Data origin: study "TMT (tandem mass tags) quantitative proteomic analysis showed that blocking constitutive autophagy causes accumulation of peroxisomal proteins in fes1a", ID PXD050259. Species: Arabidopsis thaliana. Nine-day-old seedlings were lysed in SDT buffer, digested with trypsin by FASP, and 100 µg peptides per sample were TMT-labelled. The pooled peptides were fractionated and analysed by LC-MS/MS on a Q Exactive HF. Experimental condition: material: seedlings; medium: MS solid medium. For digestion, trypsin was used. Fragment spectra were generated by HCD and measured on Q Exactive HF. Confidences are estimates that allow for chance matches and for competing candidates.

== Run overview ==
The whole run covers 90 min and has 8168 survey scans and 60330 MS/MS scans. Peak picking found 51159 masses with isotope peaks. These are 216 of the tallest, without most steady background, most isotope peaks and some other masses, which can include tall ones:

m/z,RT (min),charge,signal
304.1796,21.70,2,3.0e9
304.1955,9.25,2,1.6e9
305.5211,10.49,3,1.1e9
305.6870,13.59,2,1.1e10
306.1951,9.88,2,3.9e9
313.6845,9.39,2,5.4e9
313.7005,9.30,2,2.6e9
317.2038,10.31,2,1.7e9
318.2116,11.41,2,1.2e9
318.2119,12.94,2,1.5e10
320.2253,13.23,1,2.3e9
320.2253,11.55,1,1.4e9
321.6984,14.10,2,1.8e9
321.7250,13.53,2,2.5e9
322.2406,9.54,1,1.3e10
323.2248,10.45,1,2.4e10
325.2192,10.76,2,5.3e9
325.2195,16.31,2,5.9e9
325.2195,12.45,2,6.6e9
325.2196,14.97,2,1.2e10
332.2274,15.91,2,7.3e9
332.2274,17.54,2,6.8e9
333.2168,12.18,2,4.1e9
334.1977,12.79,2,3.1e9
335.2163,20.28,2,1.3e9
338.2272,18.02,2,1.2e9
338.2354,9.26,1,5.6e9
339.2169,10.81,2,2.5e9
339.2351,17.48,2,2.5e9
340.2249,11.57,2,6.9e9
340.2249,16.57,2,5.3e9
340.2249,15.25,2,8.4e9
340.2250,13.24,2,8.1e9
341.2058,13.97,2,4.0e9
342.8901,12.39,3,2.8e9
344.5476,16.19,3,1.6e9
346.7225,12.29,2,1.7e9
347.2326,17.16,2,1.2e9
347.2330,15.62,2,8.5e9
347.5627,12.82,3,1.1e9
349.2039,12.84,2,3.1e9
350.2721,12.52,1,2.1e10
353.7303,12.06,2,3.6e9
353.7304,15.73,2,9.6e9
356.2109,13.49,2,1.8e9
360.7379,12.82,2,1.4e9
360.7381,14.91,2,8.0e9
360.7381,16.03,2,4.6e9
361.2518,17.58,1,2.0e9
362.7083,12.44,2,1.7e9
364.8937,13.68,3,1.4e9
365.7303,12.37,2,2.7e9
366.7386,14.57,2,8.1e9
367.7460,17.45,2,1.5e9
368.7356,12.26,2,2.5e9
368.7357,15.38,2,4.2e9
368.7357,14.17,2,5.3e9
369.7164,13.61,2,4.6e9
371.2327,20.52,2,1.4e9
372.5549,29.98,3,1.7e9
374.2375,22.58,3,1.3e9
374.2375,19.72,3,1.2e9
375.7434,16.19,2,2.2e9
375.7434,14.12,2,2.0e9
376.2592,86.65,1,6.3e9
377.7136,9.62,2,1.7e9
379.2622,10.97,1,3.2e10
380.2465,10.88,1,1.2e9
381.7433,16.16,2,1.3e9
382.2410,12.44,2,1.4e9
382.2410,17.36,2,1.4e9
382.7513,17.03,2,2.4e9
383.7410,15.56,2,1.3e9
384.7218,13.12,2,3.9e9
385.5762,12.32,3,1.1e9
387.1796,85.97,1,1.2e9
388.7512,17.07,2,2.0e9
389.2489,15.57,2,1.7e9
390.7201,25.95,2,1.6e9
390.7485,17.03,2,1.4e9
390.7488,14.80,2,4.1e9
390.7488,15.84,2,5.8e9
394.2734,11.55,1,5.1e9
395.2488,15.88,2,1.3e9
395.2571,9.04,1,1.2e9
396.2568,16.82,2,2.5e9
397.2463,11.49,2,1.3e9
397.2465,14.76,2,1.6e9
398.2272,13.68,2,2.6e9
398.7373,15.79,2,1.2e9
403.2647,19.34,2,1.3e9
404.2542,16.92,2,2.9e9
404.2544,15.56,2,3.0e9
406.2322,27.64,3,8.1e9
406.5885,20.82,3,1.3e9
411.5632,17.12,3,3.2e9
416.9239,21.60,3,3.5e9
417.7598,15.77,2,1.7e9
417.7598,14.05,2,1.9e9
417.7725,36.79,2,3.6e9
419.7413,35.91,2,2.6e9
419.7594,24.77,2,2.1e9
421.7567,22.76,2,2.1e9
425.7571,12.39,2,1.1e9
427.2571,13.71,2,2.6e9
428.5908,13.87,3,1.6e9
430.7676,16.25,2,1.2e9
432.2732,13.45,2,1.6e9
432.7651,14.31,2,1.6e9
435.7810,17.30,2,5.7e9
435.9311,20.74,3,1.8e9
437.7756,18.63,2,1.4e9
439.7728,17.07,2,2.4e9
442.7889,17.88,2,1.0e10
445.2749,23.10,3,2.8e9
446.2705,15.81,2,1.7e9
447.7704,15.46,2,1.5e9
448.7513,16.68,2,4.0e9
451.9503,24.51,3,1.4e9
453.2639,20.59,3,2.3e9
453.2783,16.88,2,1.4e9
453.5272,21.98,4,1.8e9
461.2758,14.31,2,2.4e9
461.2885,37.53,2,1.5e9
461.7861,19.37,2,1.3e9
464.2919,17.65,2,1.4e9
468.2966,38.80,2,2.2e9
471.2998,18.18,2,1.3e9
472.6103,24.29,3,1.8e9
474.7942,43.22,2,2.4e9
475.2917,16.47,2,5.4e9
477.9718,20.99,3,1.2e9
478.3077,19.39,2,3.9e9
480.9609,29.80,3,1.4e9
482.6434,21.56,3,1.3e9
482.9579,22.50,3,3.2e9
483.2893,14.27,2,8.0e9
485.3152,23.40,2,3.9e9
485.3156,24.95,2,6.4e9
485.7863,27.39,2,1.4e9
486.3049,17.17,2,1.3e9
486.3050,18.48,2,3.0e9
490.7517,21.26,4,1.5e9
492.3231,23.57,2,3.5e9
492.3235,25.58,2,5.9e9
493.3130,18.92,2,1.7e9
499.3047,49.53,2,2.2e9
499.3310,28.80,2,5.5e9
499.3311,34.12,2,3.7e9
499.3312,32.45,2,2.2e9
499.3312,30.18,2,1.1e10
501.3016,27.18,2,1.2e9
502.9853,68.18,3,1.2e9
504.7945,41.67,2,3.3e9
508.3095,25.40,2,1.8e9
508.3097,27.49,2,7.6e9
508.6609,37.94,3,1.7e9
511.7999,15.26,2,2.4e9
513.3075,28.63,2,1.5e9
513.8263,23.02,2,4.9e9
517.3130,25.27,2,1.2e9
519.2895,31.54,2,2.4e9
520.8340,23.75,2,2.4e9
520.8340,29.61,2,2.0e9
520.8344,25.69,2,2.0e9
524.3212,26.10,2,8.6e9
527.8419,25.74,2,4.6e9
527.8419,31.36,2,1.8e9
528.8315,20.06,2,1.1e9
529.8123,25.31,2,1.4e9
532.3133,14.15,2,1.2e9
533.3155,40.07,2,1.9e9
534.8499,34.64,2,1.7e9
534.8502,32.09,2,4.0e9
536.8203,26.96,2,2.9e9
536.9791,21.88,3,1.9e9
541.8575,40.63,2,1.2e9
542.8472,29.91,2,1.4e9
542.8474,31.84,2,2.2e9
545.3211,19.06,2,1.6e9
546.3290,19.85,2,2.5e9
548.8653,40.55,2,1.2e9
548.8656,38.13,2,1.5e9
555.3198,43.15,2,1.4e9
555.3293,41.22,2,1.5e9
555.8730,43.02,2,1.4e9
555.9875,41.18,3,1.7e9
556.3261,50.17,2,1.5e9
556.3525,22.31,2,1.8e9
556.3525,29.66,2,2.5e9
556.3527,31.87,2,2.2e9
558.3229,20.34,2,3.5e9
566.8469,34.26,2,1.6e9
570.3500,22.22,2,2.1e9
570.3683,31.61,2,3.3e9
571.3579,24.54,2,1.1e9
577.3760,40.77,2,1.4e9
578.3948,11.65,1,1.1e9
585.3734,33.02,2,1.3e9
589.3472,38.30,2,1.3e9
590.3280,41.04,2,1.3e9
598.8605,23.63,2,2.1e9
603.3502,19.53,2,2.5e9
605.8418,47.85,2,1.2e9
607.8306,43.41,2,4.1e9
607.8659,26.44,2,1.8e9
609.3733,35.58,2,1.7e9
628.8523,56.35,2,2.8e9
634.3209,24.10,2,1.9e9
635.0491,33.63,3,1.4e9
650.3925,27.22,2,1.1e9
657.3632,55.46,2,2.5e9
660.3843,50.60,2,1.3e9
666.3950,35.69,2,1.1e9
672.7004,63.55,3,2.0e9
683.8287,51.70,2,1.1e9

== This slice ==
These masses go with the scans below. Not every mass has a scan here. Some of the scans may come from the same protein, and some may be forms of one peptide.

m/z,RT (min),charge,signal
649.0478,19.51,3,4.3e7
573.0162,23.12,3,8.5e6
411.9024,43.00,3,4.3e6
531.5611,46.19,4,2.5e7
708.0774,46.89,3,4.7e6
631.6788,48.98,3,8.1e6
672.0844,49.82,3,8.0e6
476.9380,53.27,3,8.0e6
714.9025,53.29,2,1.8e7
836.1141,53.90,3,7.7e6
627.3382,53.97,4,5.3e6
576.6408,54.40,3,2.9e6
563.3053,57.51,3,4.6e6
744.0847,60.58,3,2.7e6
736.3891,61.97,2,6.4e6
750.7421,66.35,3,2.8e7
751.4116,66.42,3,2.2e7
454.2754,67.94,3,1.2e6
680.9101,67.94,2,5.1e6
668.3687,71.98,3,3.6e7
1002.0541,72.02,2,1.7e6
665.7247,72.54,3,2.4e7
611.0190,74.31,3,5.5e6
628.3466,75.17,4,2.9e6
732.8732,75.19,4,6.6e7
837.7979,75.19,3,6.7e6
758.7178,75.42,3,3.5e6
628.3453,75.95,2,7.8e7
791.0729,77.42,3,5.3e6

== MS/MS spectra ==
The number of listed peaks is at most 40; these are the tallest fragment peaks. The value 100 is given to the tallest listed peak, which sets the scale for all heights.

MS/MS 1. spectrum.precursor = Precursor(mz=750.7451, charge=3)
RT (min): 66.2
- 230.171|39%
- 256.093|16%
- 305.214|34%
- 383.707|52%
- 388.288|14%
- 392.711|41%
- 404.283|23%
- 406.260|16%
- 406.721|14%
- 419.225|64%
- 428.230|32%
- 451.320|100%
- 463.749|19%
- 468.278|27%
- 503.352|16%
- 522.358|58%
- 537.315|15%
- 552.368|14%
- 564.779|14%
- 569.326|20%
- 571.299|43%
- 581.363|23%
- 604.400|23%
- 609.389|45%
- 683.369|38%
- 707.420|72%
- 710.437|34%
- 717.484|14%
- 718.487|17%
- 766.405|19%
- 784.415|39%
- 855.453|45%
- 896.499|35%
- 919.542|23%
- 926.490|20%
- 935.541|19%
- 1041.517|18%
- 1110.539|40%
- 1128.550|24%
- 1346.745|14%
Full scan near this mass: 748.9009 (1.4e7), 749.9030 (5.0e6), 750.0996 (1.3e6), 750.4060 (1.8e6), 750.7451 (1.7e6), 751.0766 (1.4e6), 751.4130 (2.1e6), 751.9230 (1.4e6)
Interpreted peaks: y1+ +K[+304.2071] (451.320); y2+ +A (522.358); y3+ +S (609.389); y4+ +T (710.437); y6+ +GE (896.499); b1+ +[+304.2071]-T (406.260); b2+ +Y (569.326); b3+ +N (683.369); b4+ +T (784.415); b5+ +A (855.453); b6+ +A (926.490); b7+ +D (1041.517); b8+ +S (1128.550); b4-H2O+ (766.405); b8-H2O+ (1110.539); tag ion (305.214)
First choice: [+304.2071]-TYNTAADSLLGETSAK[+304.2071]
Posterior probability: 0.99
Next best: -

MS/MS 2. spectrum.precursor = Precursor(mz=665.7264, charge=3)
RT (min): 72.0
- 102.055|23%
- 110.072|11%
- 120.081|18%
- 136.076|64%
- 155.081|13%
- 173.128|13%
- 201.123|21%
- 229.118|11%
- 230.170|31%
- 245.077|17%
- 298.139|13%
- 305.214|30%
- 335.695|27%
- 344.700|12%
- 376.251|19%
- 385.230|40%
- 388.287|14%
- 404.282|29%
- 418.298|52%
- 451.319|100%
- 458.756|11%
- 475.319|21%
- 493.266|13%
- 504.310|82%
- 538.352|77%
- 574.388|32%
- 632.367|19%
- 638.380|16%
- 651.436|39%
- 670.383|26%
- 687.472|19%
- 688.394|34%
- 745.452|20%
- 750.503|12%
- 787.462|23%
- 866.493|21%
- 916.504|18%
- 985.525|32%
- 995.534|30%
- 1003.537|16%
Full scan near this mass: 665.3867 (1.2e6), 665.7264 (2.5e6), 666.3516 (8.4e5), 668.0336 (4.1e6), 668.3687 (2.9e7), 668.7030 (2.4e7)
Interpreted peaks: y1+ +K[+304.2071] (451.319); y2+ +S (538.352); y3+ +L (651.436); y4+ +V (750.503); b1+ +[+304.2071]-A (376.251); b2+ +Q (504.310); b4+ +PS (688.394); b5+ +V (787.462); b6+ +E (916.504); b7+ +S (1003.537); b4-H2O+ (670.383); b7-H2O+ (985.525); SL-CO internal (173.128); SL internal (201.123); VE internal (229.118); imm(E) (102.055); tag ion (305.214)
First choice: [+304.2071]-AQPSVESLEVLSK[+304.2071]
Posterior probability: 0.99
Next best: -

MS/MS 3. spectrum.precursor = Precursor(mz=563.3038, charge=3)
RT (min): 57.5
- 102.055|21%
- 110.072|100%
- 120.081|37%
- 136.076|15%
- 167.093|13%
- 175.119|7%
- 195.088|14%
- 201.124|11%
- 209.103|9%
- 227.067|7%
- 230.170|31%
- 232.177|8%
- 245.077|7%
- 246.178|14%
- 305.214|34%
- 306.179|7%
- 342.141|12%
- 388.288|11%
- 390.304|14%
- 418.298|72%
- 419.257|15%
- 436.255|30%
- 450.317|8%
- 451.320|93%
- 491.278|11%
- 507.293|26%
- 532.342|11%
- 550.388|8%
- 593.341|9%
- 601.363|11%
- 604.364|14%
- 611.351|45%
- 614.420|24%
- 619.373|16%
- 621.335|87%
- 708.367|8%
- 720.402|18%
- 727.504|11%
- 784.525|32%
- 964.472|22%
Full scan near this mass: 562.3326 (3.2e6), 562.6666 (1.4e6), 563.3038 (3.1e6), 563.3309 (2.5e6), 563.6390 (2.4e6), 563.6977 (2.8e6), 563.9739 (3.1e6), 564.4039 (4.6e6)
Interpreted peaks: y1+ +K[+304.2071] (451.320); y2+ +C[+57.0215] (611.351); y2++ (306.179); b1+ +[+304.2071]-M (436.255); b2+ +A (507.293); b3+ +N (621.335); b4+ +V (720.402); b6+ +ED (964.472); a3+ (593.341); imm(E) (102.055); tag ion (305.214)
First choice: [+304.2071]-MANVEDLC[+57.0215]K[+304.2071]
Posterior probability: 0.99
Next best: -

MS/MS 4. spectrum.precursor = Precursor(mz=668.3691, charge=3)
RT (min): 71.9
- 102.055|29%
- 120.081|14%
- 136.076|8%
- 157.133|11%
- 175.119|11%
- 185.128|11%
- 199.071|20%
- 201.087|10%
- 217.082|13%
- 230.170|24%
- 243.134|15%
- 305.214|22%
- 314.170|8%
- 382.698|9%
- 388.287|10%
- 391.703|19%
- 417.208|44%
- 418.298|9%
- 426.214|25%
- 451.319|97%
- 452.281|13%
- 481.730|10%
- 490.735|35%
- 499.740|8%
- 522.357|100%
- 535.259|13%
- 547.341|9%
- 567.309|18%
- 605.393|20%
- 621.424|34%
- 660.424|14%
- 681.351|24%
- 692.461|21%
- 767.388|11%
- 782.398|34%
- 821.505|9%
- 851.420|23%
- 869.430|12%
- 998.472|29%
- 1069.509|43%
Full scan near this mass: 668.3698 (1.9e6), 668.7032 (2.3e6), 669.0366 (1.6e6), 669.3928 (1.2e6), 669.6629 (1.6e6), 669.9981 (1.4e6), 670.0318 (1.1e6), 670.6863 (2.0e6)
Interpreted peaks: y1+ +K[+304.2071] (451.319); y2+ +A (522.357); y3+ +V (621.424); y4+ +A (692.461); y5+ +E (821.505); b1+ +[+304.2071]-F (452.281); b2+ +D (567.309); b3+ +N (681.351); b4+ +T (782.398); b5+ +S (869.430); b6+ +E (998.472); b7+ +A (1069.509); b5-H2O+ (851.420); AL-CO internal (157.133); AL internal (185.128); SE-H2O internal (199.071); EA internal (201.087); SE internal (217.082); LE internal (243.134); EAL internal (314.170); imm(E) (102.055); imm(F) (120.081); tag ion (305.214)
First choice: [+304.2071]-FDNTSEALEAVAK[+304.2071]
Posterior probability: 0.99
Next best: -

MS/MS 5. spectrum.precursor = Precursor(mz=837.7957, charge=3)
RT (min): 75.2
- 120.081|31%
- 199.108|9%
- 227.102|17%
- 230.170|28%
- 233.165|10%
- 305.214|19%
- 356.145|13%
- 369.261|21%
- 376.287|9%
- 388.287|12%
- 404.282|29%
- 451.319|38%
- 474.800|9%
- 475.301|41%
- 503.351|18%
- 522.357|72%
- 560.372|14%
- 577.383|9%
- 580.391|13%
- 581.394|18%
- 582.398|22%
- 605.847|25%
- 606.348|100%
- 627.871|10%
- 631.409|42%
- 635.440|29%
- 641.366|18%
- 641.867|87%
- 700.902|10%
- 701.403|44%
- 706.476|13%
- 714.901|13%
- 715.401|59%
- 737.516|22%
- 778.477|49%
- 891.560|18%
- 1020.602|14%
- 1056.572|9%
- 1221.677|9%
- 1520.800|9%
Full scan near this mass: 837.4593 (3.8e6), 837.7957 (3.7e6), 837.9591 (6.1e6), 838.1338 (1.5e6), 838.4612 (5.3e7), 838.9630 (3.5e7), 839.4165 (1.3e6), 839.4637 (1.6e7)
Interpreted peaks: y1+ +K[+304.2071] (451.319); y2+ +A (522.357); y3+ +I (635.440); y4+ +A (706.476); b1+ +[+304.2071]-V (404.282); b2+ +V (503.351); b3+ +G (560.372); b4+ +A (631.409); b5+ +F (778.477); b6+ +L (891.560); b7+ +E (1020.602); b10+ +GGS (1221.677); a1+ (376.287); PEE internal (356.145); imm(F) (120.081); tag ion (305.214)
First choice: [+304.2071]-VVGAFLEGGSPEENNAIAK[+304.2071] with an M+1 precursor
Posterior probability: 0.80
Next best: [+304.2071]-VVGAFLEGGSPEENN[+0.9840]AIAK[+304.2071] (prob. 0.10); [+304.2071]-VVGAFLEGGSPEEN[+0.9840]NAIAK[+304.2071] (prob. 0.05)
A deamidated peptide is hard to tell from a heavier isotope of the unmodified one.

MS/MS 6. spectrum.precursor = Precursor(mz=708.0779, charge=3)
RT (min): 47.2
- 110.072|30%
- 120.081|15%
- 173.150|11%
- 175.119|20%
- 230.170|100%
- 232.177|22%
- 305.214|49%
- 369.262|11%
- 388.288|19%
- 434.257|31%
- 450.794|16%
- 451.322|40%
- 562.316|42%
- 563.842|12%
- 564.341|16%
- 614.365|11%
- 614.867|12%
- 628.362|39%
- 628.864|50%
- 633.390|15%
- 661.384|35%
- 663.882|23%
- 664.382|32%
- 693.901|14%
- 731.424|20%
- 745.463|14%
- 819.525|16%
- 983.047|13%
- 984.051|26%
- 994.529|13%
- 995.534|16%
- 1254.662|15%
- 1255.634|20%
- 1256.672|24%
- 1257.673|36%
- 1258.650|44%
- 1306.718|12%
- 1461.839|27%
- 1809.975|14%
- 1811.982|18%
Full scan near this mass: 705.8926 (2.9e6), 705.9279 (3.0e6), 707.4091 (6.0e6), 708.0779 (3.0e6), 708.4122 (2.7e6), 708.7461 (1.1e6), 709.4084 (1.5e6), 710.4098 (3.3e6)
Interpreted peaks: y1+ +K[+304.2071] (451.322); y5+ (819.525); y10+ (1461.839); y10++ (731.424); b1+ +[+304.2071]-E (434.257); b2+ +Q (562.316); b3+ +V (661.384); a3+ (633.390); tag ion (305.214)
First choice: [+304.2071]-EQVPPYERPALSK[+304.2071]
Posterior probability: 0.90
Next best: -

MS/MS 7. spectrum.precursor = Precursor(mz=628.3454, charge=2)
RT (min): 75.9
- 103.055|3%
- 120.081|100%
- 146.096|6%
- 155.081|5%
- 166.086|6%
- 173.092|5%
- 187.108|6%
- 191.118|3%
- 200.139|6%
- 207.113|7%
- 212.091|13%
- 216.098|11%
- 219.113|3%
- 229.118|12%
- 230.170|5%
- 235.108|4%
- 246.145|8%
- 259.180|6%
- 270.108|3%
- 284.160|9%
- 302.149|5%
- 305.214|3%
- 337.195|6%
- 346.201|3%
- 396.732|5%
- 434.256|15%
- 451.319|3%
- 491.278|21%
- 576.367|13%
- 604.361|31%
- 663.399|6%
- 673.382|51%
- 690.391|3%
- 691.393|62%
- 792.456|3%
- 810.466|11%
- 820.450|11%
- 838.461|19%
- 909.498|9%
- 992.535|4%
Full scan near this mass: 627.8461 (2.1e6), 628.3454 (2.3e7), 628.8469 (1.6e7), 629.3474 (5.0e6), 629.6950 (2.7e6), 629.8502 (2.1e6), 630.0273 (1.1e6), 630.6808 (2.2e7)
Interpreted peaks: y2+ +NI (246.145); b1+ +[+304.2071]-E (434.256); b2+ +G (491.278); b3+ +L (604.361); b4+ +S (691.393); b5+ +F (838.461); b6+ +A (909.498); y2-NH3+ (229.118); b4-H2O+ (673.382); b5-H2O+ (820.450); b7-H2O+ (992.535); a3+ (576.367); a4+ (663.399); a5+ (810.466); AT-H2O internal (155.081); AT internal (173.092); FA-CO internal (191.118); SF-CO internal (207.113); TN internal (216.098); FA internal (219.113); SF internal (235.108); imm(F) (120.081); tag ion (305.214)
First choice: [+304.2071]-EGLSFATNI
Posterior probability: 0.99
Next best: -

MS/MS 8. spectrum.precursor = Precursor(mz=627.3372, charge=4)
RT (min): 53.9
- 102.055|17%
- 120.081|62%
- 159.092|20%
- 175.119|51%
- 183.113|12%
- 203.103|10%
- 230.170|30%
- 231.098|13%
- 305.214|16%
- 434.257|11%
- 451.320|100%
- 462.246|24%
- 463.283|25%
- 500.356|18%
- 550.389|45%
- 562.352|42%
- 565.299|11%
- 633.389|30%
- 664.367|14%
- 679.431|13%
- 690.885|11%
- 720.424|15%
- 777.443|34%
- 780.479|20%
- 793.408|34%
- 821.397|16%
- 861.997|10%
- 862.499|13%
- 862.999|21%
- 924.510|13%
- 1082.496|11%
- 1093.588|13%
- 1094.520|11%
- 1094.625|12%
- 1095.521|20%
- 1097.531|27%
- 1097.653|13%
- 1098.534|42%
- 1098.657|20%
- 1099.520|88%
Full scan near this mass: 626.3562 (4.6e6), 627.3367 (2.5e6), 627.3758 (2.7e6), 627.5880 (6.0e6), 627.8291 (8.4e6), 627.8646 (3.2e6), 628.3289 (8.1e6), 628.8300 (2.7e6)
Interpreted peaks: y1+ +K[+304.2071] (451.320); y2+ +V (550.389); y3+ +E (679.431); y4+ +T (780.479); b2+ +[+304.2071]-GT (463.283); b3+ +V (562.352); b4+ +A (633.389); b5+ +S (720.424); b6+ +G (777.443); b7+ +F (924.510); imm(E) (102.055); imm(F) (120.081); tag ion (305.214)
First choice: [+304.2071]-GTVASGFTTNSNGEVTEVK[+304.2071]
Posterior probability: 0.99
Next best: -

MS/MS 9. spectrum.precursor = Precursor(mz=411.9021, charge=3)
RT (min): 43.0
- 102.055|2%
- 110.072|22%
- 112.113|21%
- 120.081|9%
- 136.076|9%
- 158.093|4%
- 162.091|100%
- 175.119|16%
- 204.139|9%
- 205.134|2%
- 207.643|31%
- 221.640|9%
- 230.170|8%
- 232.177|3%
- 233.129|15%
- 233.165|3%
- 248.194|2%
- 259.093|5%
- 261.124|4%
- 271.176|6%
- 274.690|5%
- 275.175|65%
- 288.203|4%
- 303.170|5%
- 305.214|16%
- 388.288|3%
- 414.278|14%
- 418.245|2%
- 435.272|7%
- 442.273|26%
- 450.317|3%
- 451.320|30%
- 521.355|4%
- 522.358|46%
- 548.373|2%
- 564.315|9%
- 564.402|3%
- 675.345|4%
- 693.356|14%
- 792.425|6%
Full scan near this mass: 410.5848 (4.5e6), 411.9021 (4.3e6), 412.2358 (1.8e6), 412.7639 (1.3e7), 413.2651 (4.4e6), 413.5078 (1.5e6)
Interpreted peaks: y1+ +R (175.119); y2+ +L (288.203); y3+ +F (435.272); y4+ +E (564.315); y5+ +E (693.356); y6+ +V (792.425); b1+ +[+304.2071]-H (442.273); b1++ (221.640); b2++ +V (271.176); y1-NH3+ (158.093); y3-NH3+ (418.245); y5-H2O+ (675.345); a1+ (414.278); imm(E) (102.055); imm(H) (110.072); imm(F) (120.081); tag ion (305.214)
First choice: [+304.2071]-HVEEFLR
Posterior probability: 0.99
Next best: -

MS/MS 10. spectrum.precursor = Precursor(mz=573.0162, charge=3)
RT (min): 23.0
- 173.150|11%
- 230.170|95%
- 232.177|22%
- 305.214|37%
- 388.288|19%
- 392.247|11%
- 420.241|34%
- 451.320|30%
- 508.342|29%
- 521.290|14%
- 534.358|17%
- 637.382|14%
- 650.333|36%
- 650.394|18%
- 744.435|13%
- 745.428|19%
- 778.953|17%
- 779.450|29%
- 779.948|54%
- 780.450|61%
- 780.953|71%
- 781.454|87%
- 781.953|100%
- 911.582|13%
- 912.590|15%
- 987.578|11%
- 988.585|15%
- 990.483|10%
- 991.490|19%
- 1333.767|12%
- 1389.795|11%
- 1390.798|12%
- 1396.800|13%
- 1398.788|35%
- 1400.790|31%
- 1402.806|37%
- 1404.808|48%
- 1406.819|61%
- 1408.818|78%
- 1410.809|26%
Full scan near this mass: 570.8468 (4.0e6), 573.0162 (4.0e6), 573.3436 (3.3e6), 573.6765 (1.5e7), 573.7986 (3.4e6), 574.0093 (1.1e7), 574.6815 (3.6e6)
Interpreted peaks: y1+ +K[+304.2071] (451.320); y4++ +PSK[+304.2071] (534.358); b1+ +[+304.2071]-S (392.247); b2+ +E (521.290); b3+ +E (650.333); tag ion (305.214)
First choice: [+304.2071]-SEEPSK[+304.2071]K[+304.2071]
Posterior probability: 0.90
Next best: -

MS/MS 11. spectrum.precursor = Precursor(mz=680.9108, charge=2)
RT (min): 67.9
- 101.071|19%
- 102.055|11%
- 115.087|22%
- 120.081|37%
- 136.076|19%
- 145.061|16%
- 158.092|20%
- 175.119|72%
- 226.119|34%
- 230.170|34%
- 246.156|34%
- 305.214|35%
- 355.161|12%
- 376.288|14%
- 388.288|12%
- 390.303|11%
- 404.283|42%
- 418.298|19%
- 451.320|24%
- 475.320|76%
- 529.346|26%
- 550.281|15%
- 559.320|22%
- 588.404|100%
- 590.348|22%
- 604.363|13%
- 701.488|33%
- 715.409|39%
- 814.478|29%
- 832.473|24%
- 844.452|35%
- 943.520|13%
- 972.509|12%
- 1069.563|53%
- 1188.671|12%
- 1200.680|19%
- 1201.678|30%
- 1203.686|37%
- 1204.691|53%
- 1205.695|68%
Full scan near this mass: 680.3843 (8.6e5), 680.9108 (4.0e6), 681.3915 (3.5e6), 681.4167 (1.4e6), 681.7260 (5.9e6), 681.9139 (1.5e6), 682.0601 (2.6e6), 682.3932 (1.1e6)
Interpreted peaks: y1+ +R (175.119); y4+ +LQL (529.346); y7+ +GVE (814.478); y8+ +E (943.520); b1+ +[+304.2071]-I (418.298); b3+ +EG (604.363); b5+ +VE (832.473); y1-NH3+ (158.092); a1+ (390.303); imm(Q) (101.071); imm(E) (102.055); tag ion (305.214)
First choice: [+304.2071]-IEGVELQLR
Posterior probability: 0.99
Next best: -
Likely also present: [+304.2071]-VALLSGQPQEGVAIEAR, 3+, precursor 681.39. Ions: y2+ (246.156); b2+ (475.320); y5+ (559.320); b3+ (588.404); b4+ (701.488); y7+ (715.409); y8+ (844.452); y9+ (972.509); y10+ (1069.563)

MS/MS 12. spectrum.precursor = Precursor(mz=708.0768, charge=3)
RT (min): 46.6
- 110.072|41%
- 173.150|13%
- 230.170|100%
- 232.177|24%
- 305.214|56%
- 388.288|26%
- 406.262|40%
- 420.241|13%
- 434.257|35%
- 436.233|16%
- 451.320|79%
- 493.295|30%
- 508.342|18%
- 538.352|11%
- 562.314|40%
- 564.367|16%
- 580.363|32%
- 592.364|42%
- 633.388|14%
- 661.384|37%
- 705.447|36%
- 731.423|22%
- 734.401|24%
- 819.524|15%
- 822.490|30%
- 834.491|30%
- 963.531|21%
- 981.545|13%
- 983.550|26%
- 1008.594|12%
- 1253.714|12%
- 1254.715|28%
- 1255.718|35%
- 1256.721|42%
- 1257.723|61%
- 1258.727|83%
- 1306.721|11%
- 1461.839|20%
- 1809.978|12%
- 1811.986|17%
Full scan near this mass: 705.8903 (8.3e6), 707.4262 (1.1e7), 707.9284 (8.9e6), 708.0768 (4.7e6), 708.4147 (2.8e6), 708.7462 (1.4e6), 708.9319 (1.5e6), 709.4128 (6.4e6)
The same precursor as scan 6. Recurring here: scan 6's b1+, b2+, b3+, y1+, y5+, y10+ and y10++.
Interpreted peaks: y1+ +K[+304.2071] (451.320); y2+ +S (538.352); y5+ +PAL (819.524); y10+ (1461.839); y10++ (731.423); b1+ +[+304.2071]-E (434.257); b2+ +Q (562.314); b3+ +V (661.384); y4-NH3+ (705.447); a1+ (406.262); a3+ (633.388); tag ion (305.214)
First choice: [+304.2071]-EQVPPYERPALSK[+304.2071]
Posterior probability: 0.99
Next best: -
Likely also present: [+304.2071]-TSVLEEK[+304.2071], 2+, precursor 707.43. Ions: b2+ (493.295); y2+ (580.363); b3+ (592.364); y4+ (822.490); b5+ (834.491); b6+ (963.531); y6+ (1008.594)

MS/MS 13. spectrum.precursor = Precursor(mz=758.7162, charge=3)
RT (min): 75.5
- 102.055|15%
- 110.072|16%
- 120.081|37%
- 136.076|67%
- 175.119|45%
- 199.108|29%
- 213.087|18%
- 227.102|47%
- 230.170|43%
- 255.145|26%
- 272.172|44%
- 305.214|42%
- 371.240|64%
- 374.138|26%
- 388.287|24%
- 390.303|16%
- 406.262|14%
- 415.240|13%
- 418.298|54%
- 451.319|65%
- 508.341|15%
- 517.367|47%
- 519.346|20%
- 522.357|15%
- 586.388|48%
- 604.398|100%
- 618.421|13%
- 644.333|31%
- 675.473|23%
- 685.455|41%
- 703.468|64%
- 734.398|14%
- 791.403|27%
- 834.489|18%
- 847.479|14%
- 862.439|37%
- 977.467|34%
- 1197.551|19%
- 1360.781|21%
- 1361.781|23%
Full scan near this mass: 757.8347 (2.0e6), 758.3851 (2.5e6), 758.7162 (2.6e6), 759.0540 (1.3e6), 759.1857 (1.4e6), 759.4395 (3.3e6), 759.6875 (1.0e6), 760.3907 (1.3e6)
Interpreted peaks: y1+ +R (175.119); y2+ +P (272.172); y3+ +V (371.240); y6+ +SAD (644.333); y7+ +F (791.403); y8+ +A (862.439); y9+ +D (977.467); y11+ +GY (1197.551); b1+ +[+304.2071]-L (418.298); b2+ +V (517.367); b3+ +S (604.398); b4+ +V (703.468); y2-NH3+ (255.145); b3-H2O+ (586.388); b4-H2O+ (685.455); a1+ (390.303); a4+ (675.473); PE-CO internal (199.108); PE internal (227.102); PEM[+15.9949] internal (374.138); imm(E) (102.055); imm(F) (120.081); imm(Y) (136.076); tag ion (305.214)
First choice: [+304.2071]-LVSVPEM[+15.9949]GYDAFSADVPR with an M+1 precursor
Posterior probability: 0.99
Next best: -

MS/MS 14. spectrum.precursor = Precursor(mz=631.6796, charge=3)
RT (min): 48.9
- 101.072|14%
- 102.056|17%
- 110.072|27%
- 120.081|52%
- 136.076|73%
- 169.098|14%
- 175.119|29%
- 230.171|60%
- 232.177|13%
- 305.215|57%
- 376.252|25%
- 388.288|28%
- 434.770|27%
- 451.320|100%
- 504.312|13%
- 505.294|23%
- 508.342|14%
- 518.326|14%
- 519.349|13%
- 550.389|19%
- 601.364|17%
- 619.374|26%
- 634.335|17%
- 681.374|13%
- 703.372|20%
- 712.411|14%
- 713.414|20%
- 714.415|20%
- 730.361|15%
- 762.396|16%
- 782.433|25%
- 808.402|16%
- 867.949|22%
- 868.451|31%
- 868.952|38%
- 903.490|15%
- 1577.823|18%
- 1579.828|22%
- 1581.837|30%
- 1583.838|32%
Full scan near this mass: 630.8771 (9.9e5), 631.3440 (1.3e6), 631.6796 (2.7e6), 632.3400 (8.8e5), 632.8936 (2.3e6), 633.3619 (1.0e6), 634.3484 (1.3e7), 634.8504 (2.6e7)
Interpreted peaks: y1+ +K[+304.2071] (451.320); y4++ +NFR (434.770); b1+ +[+304.2071]-A (376.252); b2+ +E (505.294); b3+ +E (634.335); b4+ +Q (762.396); imm(Q) (101.072); imm(E) (102.056); imm(F) (120.081); tag ion (305.215)
First choice: [+304.2071]-AEEQFDNFRK[+304.2071] with an M+1 precursor
Posterior probability: 0.85
Next best: none of these (prob. 0.15)

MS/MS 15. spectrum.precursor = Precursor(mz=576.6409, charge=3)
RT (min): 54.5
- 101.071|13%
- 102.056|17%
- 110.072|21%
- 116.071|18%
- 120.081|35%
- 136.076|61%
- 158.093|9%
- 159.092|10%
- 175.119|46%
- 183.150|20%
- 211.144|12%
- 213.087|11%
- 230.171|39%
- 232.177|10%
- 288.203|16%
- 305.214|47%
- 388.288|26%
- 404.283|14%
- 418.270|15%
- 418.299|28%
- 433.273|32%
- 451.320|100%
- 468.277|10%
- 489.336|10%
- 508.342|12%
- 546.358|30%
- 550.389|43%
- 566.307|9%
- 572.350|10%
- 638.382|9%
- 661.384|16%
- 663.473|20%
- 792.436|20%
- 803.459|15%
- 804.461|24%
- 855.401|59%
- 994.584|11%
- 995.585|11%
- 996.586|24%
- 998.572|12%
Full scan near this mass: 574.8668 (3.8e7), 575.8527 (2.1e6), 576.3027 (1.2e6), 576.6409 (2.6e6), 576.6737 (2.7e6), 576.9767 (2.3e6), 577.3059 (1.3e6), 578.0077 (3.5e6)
Interpreted peaks: y1+ +R (175.119); y2+ +I (288.203); y5+ +NIG (572.350); y7+ +GY (792.436); b1+ +[+304.2071]-Q (433.273); b2+ +L (546.358); b3+ +D (661.384); y1-NH3+ (158.093); imm(Q) (101.071); imm(Y) (136.076); tag ion (305.214)
First choice: [+304.2071]-QLDQM[+15.9949]GYNIGIR
Posterior probability: 0.99
Next best: -

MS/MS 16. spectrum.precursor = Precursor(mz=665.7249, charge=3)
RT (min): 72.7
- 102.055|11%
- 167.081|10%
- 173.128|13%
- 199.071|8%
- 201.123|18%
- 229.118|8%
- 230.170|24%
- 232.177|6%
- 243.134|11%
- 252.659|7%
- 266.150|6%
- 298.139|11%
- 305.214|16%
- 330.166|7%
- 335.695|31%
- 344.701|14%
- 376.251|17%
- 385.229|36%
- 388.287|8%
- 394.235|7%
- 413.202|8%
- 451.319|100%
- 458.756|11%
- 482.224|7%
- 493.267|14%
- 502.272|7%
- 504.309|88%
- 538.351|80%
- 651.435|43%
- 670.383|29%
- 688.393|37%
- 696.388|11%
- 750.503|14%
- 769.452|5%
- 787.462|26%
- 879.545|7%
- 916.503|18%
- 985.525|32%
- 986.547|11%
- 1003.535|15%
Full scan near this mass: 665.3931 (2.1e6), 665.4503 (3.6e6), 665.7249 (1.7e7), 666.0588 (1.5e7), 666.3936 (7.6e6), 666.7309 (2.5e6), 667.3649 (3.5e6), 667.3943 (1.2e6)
Same precursor as scan 2. The peaks in common include scan 2's b4+, b5+, b6+, b7+, y1+, y2+, y3+ and y4+.
Interpreted peaks: y1+ +K[+304.2071] (451.319); y2+ +S (538.351); y3+ +L (651.435); y4+ +V (750.503); y5+ +E (879.545); b1+ +[+304.2071]-A (376.251); b2+ +Q (504.309); b4+ +PS (688.393); b5+ +V (787.462); b6+ +E (916.503); b7+ +S (1003.535); b4-H2O+ (670.383); b5-H2O+ (769.452); b7-H2O+ (985.525); SL-CO internal (173.128); SL internal (201.123); VE internal (229.118); LE internal (243.134); ESL internal (330.166); PSVE internal (413.202); imm(E) (102.055); tag ion (305.214)
First choice: [+304.2071]-AQPSVESLEVLSK[+304.2071]
Posterior probability: 0.99
Next best: -

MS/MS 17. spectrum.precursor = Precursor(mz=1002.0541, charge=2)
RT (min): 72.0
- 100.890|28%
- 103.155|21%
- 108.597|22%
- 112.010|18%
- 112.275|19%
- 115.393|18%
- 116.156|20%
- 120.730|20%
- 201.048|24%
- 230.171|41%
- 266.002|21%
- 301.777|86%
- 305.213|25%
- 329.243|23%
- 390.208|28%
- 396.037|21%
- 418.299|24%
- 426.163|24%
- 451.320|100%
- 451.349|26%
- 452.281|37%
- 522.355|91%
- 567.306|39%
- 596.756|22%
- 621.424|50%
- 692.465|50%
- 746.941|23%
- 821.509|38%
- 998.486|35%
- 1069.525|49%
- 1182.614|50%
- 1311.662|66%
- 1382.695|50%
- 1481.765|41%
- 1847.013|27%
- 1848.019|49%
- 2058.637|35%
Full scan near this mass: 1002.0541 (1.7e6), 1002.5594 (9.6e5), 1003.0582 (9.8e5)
The same neutral mass as scan 4, in a different charge state and at about the same time. Shared peaks include that scan's b2+, b6+, b7+, y1+, y2+, y3+, y4+ and y5+.
Interpreted peaks: y1+ +K[+304.2071] (451.320); y2+ +A (522.355); y3+ +V (621.424); y4+ +A (692.465); y5+ +E (821.509); b1+ +[+304.2071]-F (452.281); b2+ +D (567.306); b6+ (998.486); b7+ +A (1069.525); b8+ +L (1182.614); b9+ +E (1311.662); b10+ +A (1382.695); b11+ +V (1481.765)
First choice: [+304.2071]-FDNTSEALEAVAK[+304.2071]
Posterior probability: 0.99
Next best: -

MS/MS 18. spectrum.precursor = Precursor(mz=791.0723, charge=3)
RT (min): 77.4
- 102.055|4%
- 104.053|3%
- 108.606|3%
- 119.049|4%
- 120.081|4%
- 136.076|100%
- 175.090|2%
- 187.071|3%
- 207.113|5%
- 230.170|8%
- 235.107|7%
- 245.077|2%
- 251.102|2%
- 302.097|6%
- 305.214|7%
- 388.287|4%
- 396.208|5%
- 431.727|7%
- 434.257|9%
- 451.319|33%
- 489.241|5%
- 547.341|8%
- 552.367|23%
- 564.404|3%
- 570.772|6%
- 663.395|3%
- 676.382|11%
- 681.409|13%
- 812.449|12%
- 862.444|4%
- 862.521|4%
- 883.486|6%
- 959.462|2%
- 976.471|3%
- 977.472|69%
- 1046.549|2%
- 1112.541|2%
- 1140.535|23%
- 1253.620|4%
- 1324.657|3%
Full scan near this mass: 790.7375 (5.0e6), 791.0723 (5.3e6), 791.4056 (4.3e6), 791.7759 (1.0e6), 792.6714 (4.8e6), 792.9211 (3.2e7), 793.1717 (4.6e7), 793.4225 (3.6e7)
Interpreted peaks: y1+ +K[+304.2071] (451.319); y2+ +T (552.367); y3+ +E (681.409); y4+ +M (812.449); y5+ +A (883.486); y6+ +Y (1046.549); b1+ +[+304.2071]-E (434.257); b2+ +L (547.341); b3+ +E (676.382); b5+ +DA (862.444); b6+ +D (977.472); b7+ +Y (1140.535); b8+ +L (1253.620); b9+ +A (1324.657); y3-H2O+ (663.395); b6-H2O+ (959.462); a7+ (1112.541); DA internal (187.071); AY-CO internal (207.113); AY internal (235.107); ED internal (245.077); DAD internal (302.097); imm(E) (102.055); imm(M) (104.053); imm(Y) (136.076); tag ion (305.214)
First choice: [+304.2071]-ELEDADYLAYAMETK[+304.2071] with an M+1 precursor
Posterior probability: 0.99
Next best: -

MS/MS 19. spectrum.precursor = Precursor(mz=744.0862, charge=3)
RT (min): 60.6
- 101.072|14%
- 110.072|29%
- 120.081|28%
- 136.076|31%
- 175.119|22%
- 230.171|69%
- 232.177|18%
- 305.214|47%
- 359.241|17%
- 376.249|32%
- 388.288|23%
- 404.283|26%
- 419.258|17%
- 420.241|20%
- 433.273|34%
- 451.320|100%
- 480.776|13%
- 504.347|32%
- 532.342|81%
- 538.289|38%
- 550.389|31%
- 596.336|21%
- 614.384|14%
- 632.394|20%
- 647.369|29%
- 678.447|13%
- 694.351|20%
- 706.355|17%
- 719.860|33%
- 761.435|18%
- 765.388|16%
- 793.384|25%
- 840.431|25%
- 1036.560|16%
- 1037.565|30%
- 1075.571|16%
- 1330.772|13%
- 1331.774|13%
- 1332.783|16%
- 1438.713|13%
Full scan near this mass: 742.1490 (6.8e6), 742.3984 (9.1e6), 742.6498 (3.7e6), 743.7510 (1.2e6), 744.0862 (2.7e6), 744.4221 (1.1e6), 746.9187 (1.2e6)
Interpreted peaks: y1+ +K[+304.2071] (451.320); y2+ +V (550.389); y3+ +Q (678.447); b1+ +[+304.2071]-D (420.241); b3+ +VL (632.394); b6++ +RGD (480.776); b7+ +D (1075.571); b7++ (538.289); b10+ +AYE (1438.713); b10++ (719.860); b12++ +LQ (840.431); b3-H2O+ (614.384); imm(Q) (101.072); imm(Y) (136.076); tag ion (305.214)
First choice: [+304.2071]-DVLRGDDAYELQVK[+304.2071] with an M+1 precursor
Posterior probability: 0.99
Next best: -

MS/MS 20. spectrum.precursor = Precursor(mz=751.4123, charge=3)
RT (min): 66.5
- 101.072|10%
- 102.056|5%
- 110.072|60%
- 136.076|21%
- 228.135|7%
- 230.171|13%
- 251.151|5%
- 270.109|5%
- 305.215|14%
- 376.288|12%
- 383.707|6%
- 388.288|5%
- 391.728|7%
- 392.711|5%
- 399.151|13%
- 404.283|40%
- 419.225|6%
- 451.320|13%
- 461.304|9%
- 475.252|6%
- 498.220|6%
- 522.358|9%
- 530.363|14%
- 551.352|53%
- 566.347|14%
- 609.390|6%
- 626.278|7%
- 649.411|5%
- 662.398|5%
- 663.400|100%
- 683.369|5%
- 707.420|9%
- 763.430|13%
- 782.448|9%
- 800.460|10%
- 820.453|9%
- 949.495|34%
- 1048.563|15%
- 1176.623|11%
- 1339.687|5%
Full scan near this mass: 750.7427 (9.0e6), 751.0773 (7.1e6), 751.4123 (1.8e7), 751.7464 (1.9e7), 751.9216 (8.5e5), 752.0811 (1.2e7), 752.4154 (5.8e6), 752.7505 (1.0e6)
Interpreted peaks: y1+ +K[+304.2071] (451.320); y2+ +A (522.358); y3+ +S (609.390); b3+ +[+304.2071]-TYN (683.369); imm(E) (102.056); imm(Y) (136.076); tag ion (305.215)
First choice: [+304.2071]-TYNTAADSLLGETSAK[+304.2071] with an M+2 precursor
Posterior probability: 0.60
Next best: none of these (prob. 0.40)

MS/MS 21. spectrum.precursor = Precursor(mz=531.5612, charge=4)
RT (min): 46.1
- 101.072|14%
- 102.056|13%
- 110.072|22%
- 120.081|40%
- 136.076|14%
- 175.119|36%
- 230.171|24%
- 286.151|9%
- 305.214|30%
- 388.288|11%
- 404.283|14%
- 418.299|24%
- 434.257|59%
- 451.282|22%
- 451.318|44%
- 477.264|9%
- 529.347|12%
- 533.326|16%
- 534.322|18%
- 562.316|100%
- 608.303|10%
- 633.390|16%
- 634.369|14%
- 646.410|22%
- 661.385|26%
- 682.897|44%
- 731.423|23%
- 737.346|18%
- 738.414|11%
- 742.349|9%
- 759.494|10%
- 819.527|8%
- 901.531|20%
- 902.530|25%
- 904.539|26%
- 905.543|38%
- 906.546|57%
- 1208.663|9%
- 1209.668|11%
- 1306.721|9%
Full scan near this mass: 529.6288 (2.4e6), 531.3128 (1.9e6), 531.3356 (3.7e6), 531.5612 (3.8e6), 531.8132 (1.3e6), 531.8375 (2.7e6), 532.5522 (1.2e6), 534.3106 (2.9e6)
Interpreted peaks: y1+ +K[+304.2071] (451.318); y5+ (819.527); y8++ +YER (634.369); y9++ +P (682.897); y10++ +P (731.423); b1+ +[+304.2071]-E (434.257); b2+ +Q (562.316); b3+ +V (661.385); a2+ (534.322); a3+ (633.390); imm(Q) (101.072); imm(E) (102.056); imm(Y) (136.076); tag ion (305.214)
First choice: [+304.2071]-EQVPPYERPALSK[+304.2071] with an M+1 precursor
Posterior probability: 0.99
Next best: -

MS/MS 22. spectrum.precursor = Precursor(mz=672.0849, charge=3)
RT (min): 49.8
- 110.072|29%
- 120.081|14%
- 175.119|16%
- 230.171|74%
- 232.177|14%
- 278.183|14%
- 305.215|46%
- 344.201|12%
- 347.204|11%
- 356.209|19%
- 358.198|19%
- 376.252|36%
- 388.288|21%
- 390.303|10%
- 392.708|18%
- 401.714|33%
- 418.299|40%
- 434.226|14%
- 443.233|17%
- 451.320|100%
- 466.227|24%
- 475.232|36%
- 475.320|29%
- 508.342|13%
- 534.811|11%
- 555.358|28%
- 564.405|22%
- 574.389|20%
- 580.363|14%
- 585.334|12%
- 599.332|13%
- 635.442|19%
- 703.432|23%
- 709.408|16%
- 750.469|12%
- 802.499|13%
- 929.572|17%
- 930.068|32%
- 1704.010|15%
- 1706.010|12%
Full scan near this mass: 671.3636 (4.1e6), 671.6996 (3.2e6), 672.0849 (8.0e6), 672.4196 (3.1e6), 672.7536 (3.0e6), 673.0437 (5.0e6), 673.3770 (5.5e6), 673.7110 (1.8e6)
Interpreted peaks: y1+ +K[+304.2071] (451.320); y2+ +E (580.363); y3+ +E (709.408); b1+ +[+304.2071]-A (376.252); b2+ +V (475.320); b3+ +V (574.389); b4+ +E (703.432); b5+ +V (802.499); tag ion (305.215)
First choice: [+304.2071]-AVVEVAK[+304.2071]EEK[+304.2071]
Posterior probability: 0.99
Next best: -

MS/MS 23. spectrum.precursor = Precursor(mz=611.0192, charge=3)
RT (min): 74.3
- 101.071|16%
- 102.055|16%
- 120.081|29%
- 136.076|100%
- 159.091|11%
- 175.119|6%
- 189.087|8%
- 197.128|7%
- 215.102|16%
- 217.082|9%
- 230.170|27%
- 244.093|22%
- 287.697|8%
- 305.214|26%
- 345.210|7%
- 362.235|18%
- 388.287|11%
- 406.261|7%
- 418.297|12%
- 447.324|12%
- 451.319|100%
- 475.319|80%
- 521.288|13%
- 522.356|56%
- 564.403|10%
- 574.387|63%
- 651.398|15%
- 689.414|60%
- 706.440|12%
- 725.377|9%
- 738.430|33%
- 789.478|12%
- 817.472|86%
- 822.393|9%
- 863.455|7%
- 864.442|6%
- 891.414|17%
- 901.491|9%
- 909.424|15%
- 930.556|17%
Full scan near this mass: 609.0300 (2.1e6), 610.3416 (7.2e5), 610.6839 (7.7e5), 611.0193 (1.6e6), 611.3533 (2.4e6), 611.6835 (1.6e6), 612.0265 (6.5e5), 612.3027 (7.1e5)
Interpreted peaks: y1+ +K[+304.2071] (451.319); y2+ +A (522.356); y3+ +E (651.398); y4+ +S (738.430); y5+ +Y (901.491); b1+ +[+304.2071]-G (362.235); b2+ +I (475.319); b3+ +V (574.387); b4+ +D (689.414); b5+ +Q (817.472); b6+ +L (930.556); a2+ (447.324); a5+ (789.478); SE-CO internal (189.087); VD internal (215.102); SE internal (217.082); DQ internal (244.093); imm(Q) (101.071); imm(E) (102.055); imm(Y) (136.076); tag ion (305.214)
First choice: [+304.2071]-GIVDQLYSEAK[+304.2071]
Posterior probability: 0.99
Next best: -

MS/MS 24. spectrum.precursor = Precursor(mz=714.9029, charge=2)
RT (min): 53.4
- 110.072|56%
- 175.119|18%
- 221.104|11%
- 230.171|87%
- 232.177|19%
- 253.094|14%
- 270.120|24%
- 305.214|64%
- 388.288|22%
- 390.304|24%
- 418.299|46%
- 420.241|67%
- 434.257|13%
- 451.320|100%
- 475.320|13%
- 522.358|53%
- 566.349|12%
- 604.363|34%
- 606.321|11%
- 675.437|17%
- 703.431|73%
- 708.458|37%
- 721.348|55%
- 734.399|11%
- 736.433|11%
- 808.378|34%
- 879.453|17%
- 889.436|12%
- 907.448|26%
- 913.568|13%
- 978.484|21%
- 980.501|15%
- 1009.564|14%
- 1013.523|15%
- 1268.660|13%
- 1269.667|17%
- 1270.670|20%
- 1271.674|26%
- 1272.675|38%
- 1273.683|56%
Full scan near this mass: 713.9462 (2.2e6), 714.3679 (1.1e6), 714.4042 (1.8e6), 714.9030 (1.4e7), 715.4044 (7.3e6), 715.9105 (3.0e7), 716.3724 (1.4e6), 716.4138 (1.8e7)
Interpreted peaks: y1+ +K[+304.2071] (451.320); y2+ +A (522.358); y4+ +SV (708.458); y6+ +WD (1009.564); b1+ +[+304.2071]-D (420.241); b2+ +W (606.321); b3+ +D (721.348); b4+ +S (808.378); b5+ +V (907.448); b6+ +A (978.484); b5-H2O+ (889.436); a5+ (879.453); tag ion (305.214)
First choice: [+304.2071]-DWDSVAK[+304.2071]
Posterior probability: 0.99
Next best: -

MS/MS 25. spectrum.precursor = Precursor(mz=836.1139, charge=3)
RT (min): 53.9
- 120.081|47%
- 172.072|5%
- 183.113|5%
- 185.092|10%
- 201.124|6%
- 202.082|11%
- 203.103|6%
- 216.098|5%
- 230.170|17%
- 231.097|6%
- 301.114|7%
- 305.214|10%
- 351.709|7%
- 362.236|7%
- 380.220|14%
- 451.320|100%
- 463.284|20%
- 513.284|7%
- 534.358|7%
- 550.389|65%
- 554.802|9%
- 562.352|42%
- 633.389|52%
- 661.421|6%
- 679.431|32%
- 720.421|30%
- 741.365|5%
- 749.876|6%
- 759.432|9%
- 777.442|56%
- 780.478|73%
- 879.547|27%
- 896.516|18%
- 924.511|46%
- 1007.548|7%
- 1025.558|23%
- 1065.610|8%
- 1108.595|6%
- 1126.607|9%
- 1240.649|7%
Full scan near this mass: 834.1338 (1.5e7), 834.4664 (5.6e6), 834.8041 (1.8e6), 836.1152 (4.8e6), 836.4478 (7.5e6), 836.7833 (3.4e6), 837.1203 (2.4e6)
Same neutral mass as scan 8, at another charge and at about the same time. The peaks in common include that scan's b4+, b5+, b6+, b7+, y1+, y2+, y3+ and y4+.
Interpreted peaks: y1+ +K[+304.2071] (451.320); y2+ +V (550.389); y3+ +E (679.431); y4+ +T (780.478); y5+ +V (879.547); y7+ +GE (1065.610); b1+ +[+304.2071]-G (362.236); b2+ +T (463.284); b3+ +V (562.352); b4+ +A (633.389); b5+ +S (720.421); b6+ +G (777.442); b7+ +F (924.511); b8+ +T (1025.558); b9+ +T (1126.607); b10+ +N (1240.649); y3-H2O+ (661.421); b6-H2O+ (759.432); b8-H2O+ (1007.548); b9-H2O+ (1108.595); a3+ (534.358); a7+ (896.516); NG internal (172.072); TV-H2O internal (183.113); TT-H2O internal (185.092); TV internal (201.124); NS internal (202.082); TT internal (203.103); TN internal (216.098); TE internal (231.097); NGE internal (301.114); imm(F) (120.081); tag ion (305.214)
First choice: [+304.2071]-GTVASGFTTNSNGEVTEVK[+304.2071]
Posterior probability: 0.99
Next best: -

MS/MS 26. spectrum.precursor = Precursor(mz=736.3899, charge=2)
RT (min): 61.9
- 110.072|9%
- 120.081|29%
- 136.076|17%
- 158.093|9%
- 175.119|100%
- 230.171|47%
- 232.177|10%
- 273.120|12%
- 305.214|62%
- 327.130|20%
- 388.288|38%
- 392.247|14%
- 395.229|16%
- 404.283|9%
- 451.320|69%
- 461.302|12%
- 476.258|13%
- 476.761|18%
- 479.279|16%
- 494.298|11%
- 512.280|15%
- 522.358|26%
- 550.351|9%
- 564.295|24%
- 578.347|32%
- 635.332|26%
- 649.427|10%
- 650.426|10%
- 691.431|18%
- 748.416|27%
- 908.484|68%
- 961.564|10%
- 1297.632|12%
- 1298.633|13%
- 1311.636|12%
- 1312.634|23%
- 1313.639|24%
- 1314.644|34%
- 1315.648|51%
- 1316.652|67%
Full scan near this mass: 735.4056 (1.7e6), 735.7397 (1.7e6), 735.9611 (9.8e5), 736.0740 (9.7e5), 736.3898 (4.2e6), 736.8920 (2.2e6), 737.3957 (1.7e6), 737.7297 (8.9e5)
Interpreted peaks: y1+ +R (175.119); y8+ (908.484); b1+ +[+304.2071]-S (392.247); b3+ +GD (564.295); b4+ +A (635.332); b5+ +I (748.416); y1-NH3+ (158.093); y2-NH3+ (273.120); imm(F) (120.081); tag ion (305.214)
First choice: [+304.2071]-SGDAIFSSIDR
Posterior probability: 0.99
Next best: -

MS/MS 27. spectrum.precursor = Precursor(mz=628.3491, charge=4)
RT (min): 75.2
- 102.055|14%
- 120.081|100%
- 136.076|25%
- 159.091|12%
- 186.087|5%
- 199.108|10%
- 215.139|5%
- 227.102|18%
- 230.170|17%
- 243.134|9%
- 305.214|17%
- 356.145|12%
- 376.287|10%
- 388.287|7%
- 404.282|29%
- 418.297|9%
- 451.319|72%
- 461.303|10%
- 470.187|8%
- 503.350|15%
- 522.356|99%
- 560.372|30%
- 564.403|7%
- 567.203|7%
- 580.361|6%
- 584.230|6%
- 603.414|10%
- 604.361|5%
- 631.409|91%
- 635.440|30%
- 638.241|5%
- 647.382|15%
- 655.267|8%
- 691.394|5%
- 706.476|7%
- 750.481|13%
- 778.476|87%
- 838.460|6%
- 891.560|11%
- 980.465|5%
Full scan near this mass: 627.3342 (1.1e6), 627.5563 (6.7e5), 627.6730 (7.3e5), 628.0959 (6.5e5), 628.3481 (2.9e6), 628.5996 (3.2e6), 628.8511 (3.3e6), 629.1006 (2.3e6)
Interpreted peaks: y1+ +K[+304.2071] (451.319); y2+ +A (522.356); y3+ +I (635.440); y4+ +A (706.476); b1+ +[+304.2071]-V (404.282); b2+ +V (503.350); b3+ +G (560.372); b4+ +A (631.409); b5+ +F (778.476); b6+ +L (891.560); a1+ (376.287); a4+ (603.414); a5+ (750.481); NA internal (186.087); PE-CO internal (199.108); LE-CO internal (215.139); PE internal (227.102); LE internal (243.134); PEE internal (356.145); PEEN internal (470.187); PEENN internal (584.230); PEENNA internal (655.267); imm(E) (102.055); imm(F) (120.081); tag ion (305.214)
First choice: [+304.2071]-VVGAFLEGGSPEENNAIAK[+304.2071]
Posterior probability: 0.99
Next best: -

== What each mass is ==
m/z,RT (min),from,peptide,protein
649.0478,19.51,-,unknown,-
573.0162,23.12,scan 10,[+304.2071]-SEEPSK[+304.2071]K[+304.2071],NOP5-2
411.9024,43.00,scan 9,[+304.2071]-HVEEFLR,LACS2
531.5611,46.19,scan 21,[+304.2071]-EQVPPYERPALSK[+304.2071] with an M+1 precursor,MDAR2
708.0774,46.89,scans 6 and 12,[+304.2071]-EQVPPYERPALSK[+304.2071],MDAR2
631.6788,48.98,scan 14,[+304.2071]-AEEQFDNFRK[+304.2071] with an M+1 precursor,-
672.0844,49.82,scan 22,[+304.2071]-AVVEVAK[+304.2071]EEK[+304.2071],NOP5-2
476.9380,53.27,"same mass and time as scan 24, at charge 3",[+304.2071]-DWDSVAK[+304.2071],At1g21900 (or a close relative)
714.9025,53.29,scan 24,[+304.2071]-DWDSVAK[+304.2071],At1g21900 (or a close relative)
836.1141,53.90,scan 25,[+304.2071]-GTVASGFTTNSNGEVTEVK[+304.2071],MDAR2
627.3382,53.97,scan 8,[+304.2071]-GTVASGFTTNSNGEVTEVK[+304.2071],MDAR2
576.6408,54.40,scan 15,[+304.2071]-QLDQM[+15.9949]GYNIGIR,Trafficking protein particle complex subunit (A0A178UUA0)
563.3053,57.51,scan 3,[+304.2071]-MANVEDLC[+57.0215]K[+304.2071],NOP5-2
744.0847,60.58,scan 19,[+304.2071]-DVLRGDDAYELQVK[+304.2071] with an M+1 precursor,Trafficking protein particle complex subunit (A0A178UUA0)
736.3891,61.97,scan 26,[+304.2071]-SGDAIFSSIDR,Trafficking protein particle complex subunit (A0A178UUA0)
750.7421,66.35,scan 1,[+304.2071]-TYNTAADSLLGETSAK[+304.2071],NOP5-2
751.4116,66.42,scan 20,[+304.2071]-TYNTAADSLLGETSAK[+304.2071] with an M+2 precursor (uncertain),"NOP5-2, if the peptide is right"
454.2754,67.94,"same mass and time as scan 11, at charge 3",[+304.2071]-IEGVELQLR,At1g21900
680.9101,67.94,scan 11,[+304.2071]-IEGVELQLR,At1g21900
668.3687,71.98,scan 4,[+304.2071]-FDNTSEALEAVAK[+304.2071],NOP5-2
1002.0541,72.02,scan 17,[+304.2071]-FDNTSEALEAVAK[+304.2071],NOP5-2
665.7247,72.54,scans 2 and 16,[+304.2071]-AQPSVESLEVLSK[+304.2071],MDAR2
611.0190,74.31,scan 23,[+304.2071]-GIVDQLYSEAK[+304.2071],LACS2
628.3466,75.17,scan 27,[+304.2071]-VVGAFLEGGSPEENNAIAK[+304.2071],MDAR2
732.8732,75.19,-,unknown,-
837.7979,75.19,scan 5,[+304.2071]-VVGAFLEGGSPEENNAIAK[+304.2071] with an M+1 precursor (uncertain),MDAR2
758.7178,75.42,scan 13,[+304.2071]-LVSVPEM[+15.9949]GYDAFSADVPR with an M+1 precursor,LACS2
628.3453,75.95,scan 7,[+304.2071]-EGLSFATNI,MDAR2
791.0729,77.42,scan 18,[+304.2071]-ELEDADYLAYAMETK[+304.2071] with an M+1 precursor,MDAR2

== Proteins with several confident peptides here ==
- Scans 1, 3, 4, 10, 17 and 22: 5 peptides of Probable nucleolar protein 5-2 (NOP5-2, Q9MAB3). These scans cover residues 23-31, 51-63, 435-457 and 491-500 of its 533 residues. Scan 20 may belong here too.
- Scans 2, 5, 6, 7, 8, 12, 16, 18, 21, 25 and 27: 6 peptides of Monodehydroascorbate reductase 2 (MDAR2, Q93WJ8). These scans cover residues 41-53, 148-162, 226-244, 392-410 and 414-435 of its 435 residues.
- Scans 9, 13 and 23: 3 peptides of Long chain acyl-CoA synthetase 2 (LACS2, Q9XIA9). These scans cover residues 401-407, 452-469 and 651-661 of its 665 residues.
- Scans 11 and 24: 2 peptides of Transmembrane emp24 domain-containing protein p24delta5 (At1g21900, Q8RWM6). These scans cover residues 132-138 and 142-150 of its 216 residues. 1 of the peptides could also come from a close relative.
- Scans 15, 19 and 26: 3 peptides of Trafficking protein particle complex subunit (At5g54750, A0A178UUA0). These scans cover residues 8-18, 48-59 and 158-171 of its 186 residues.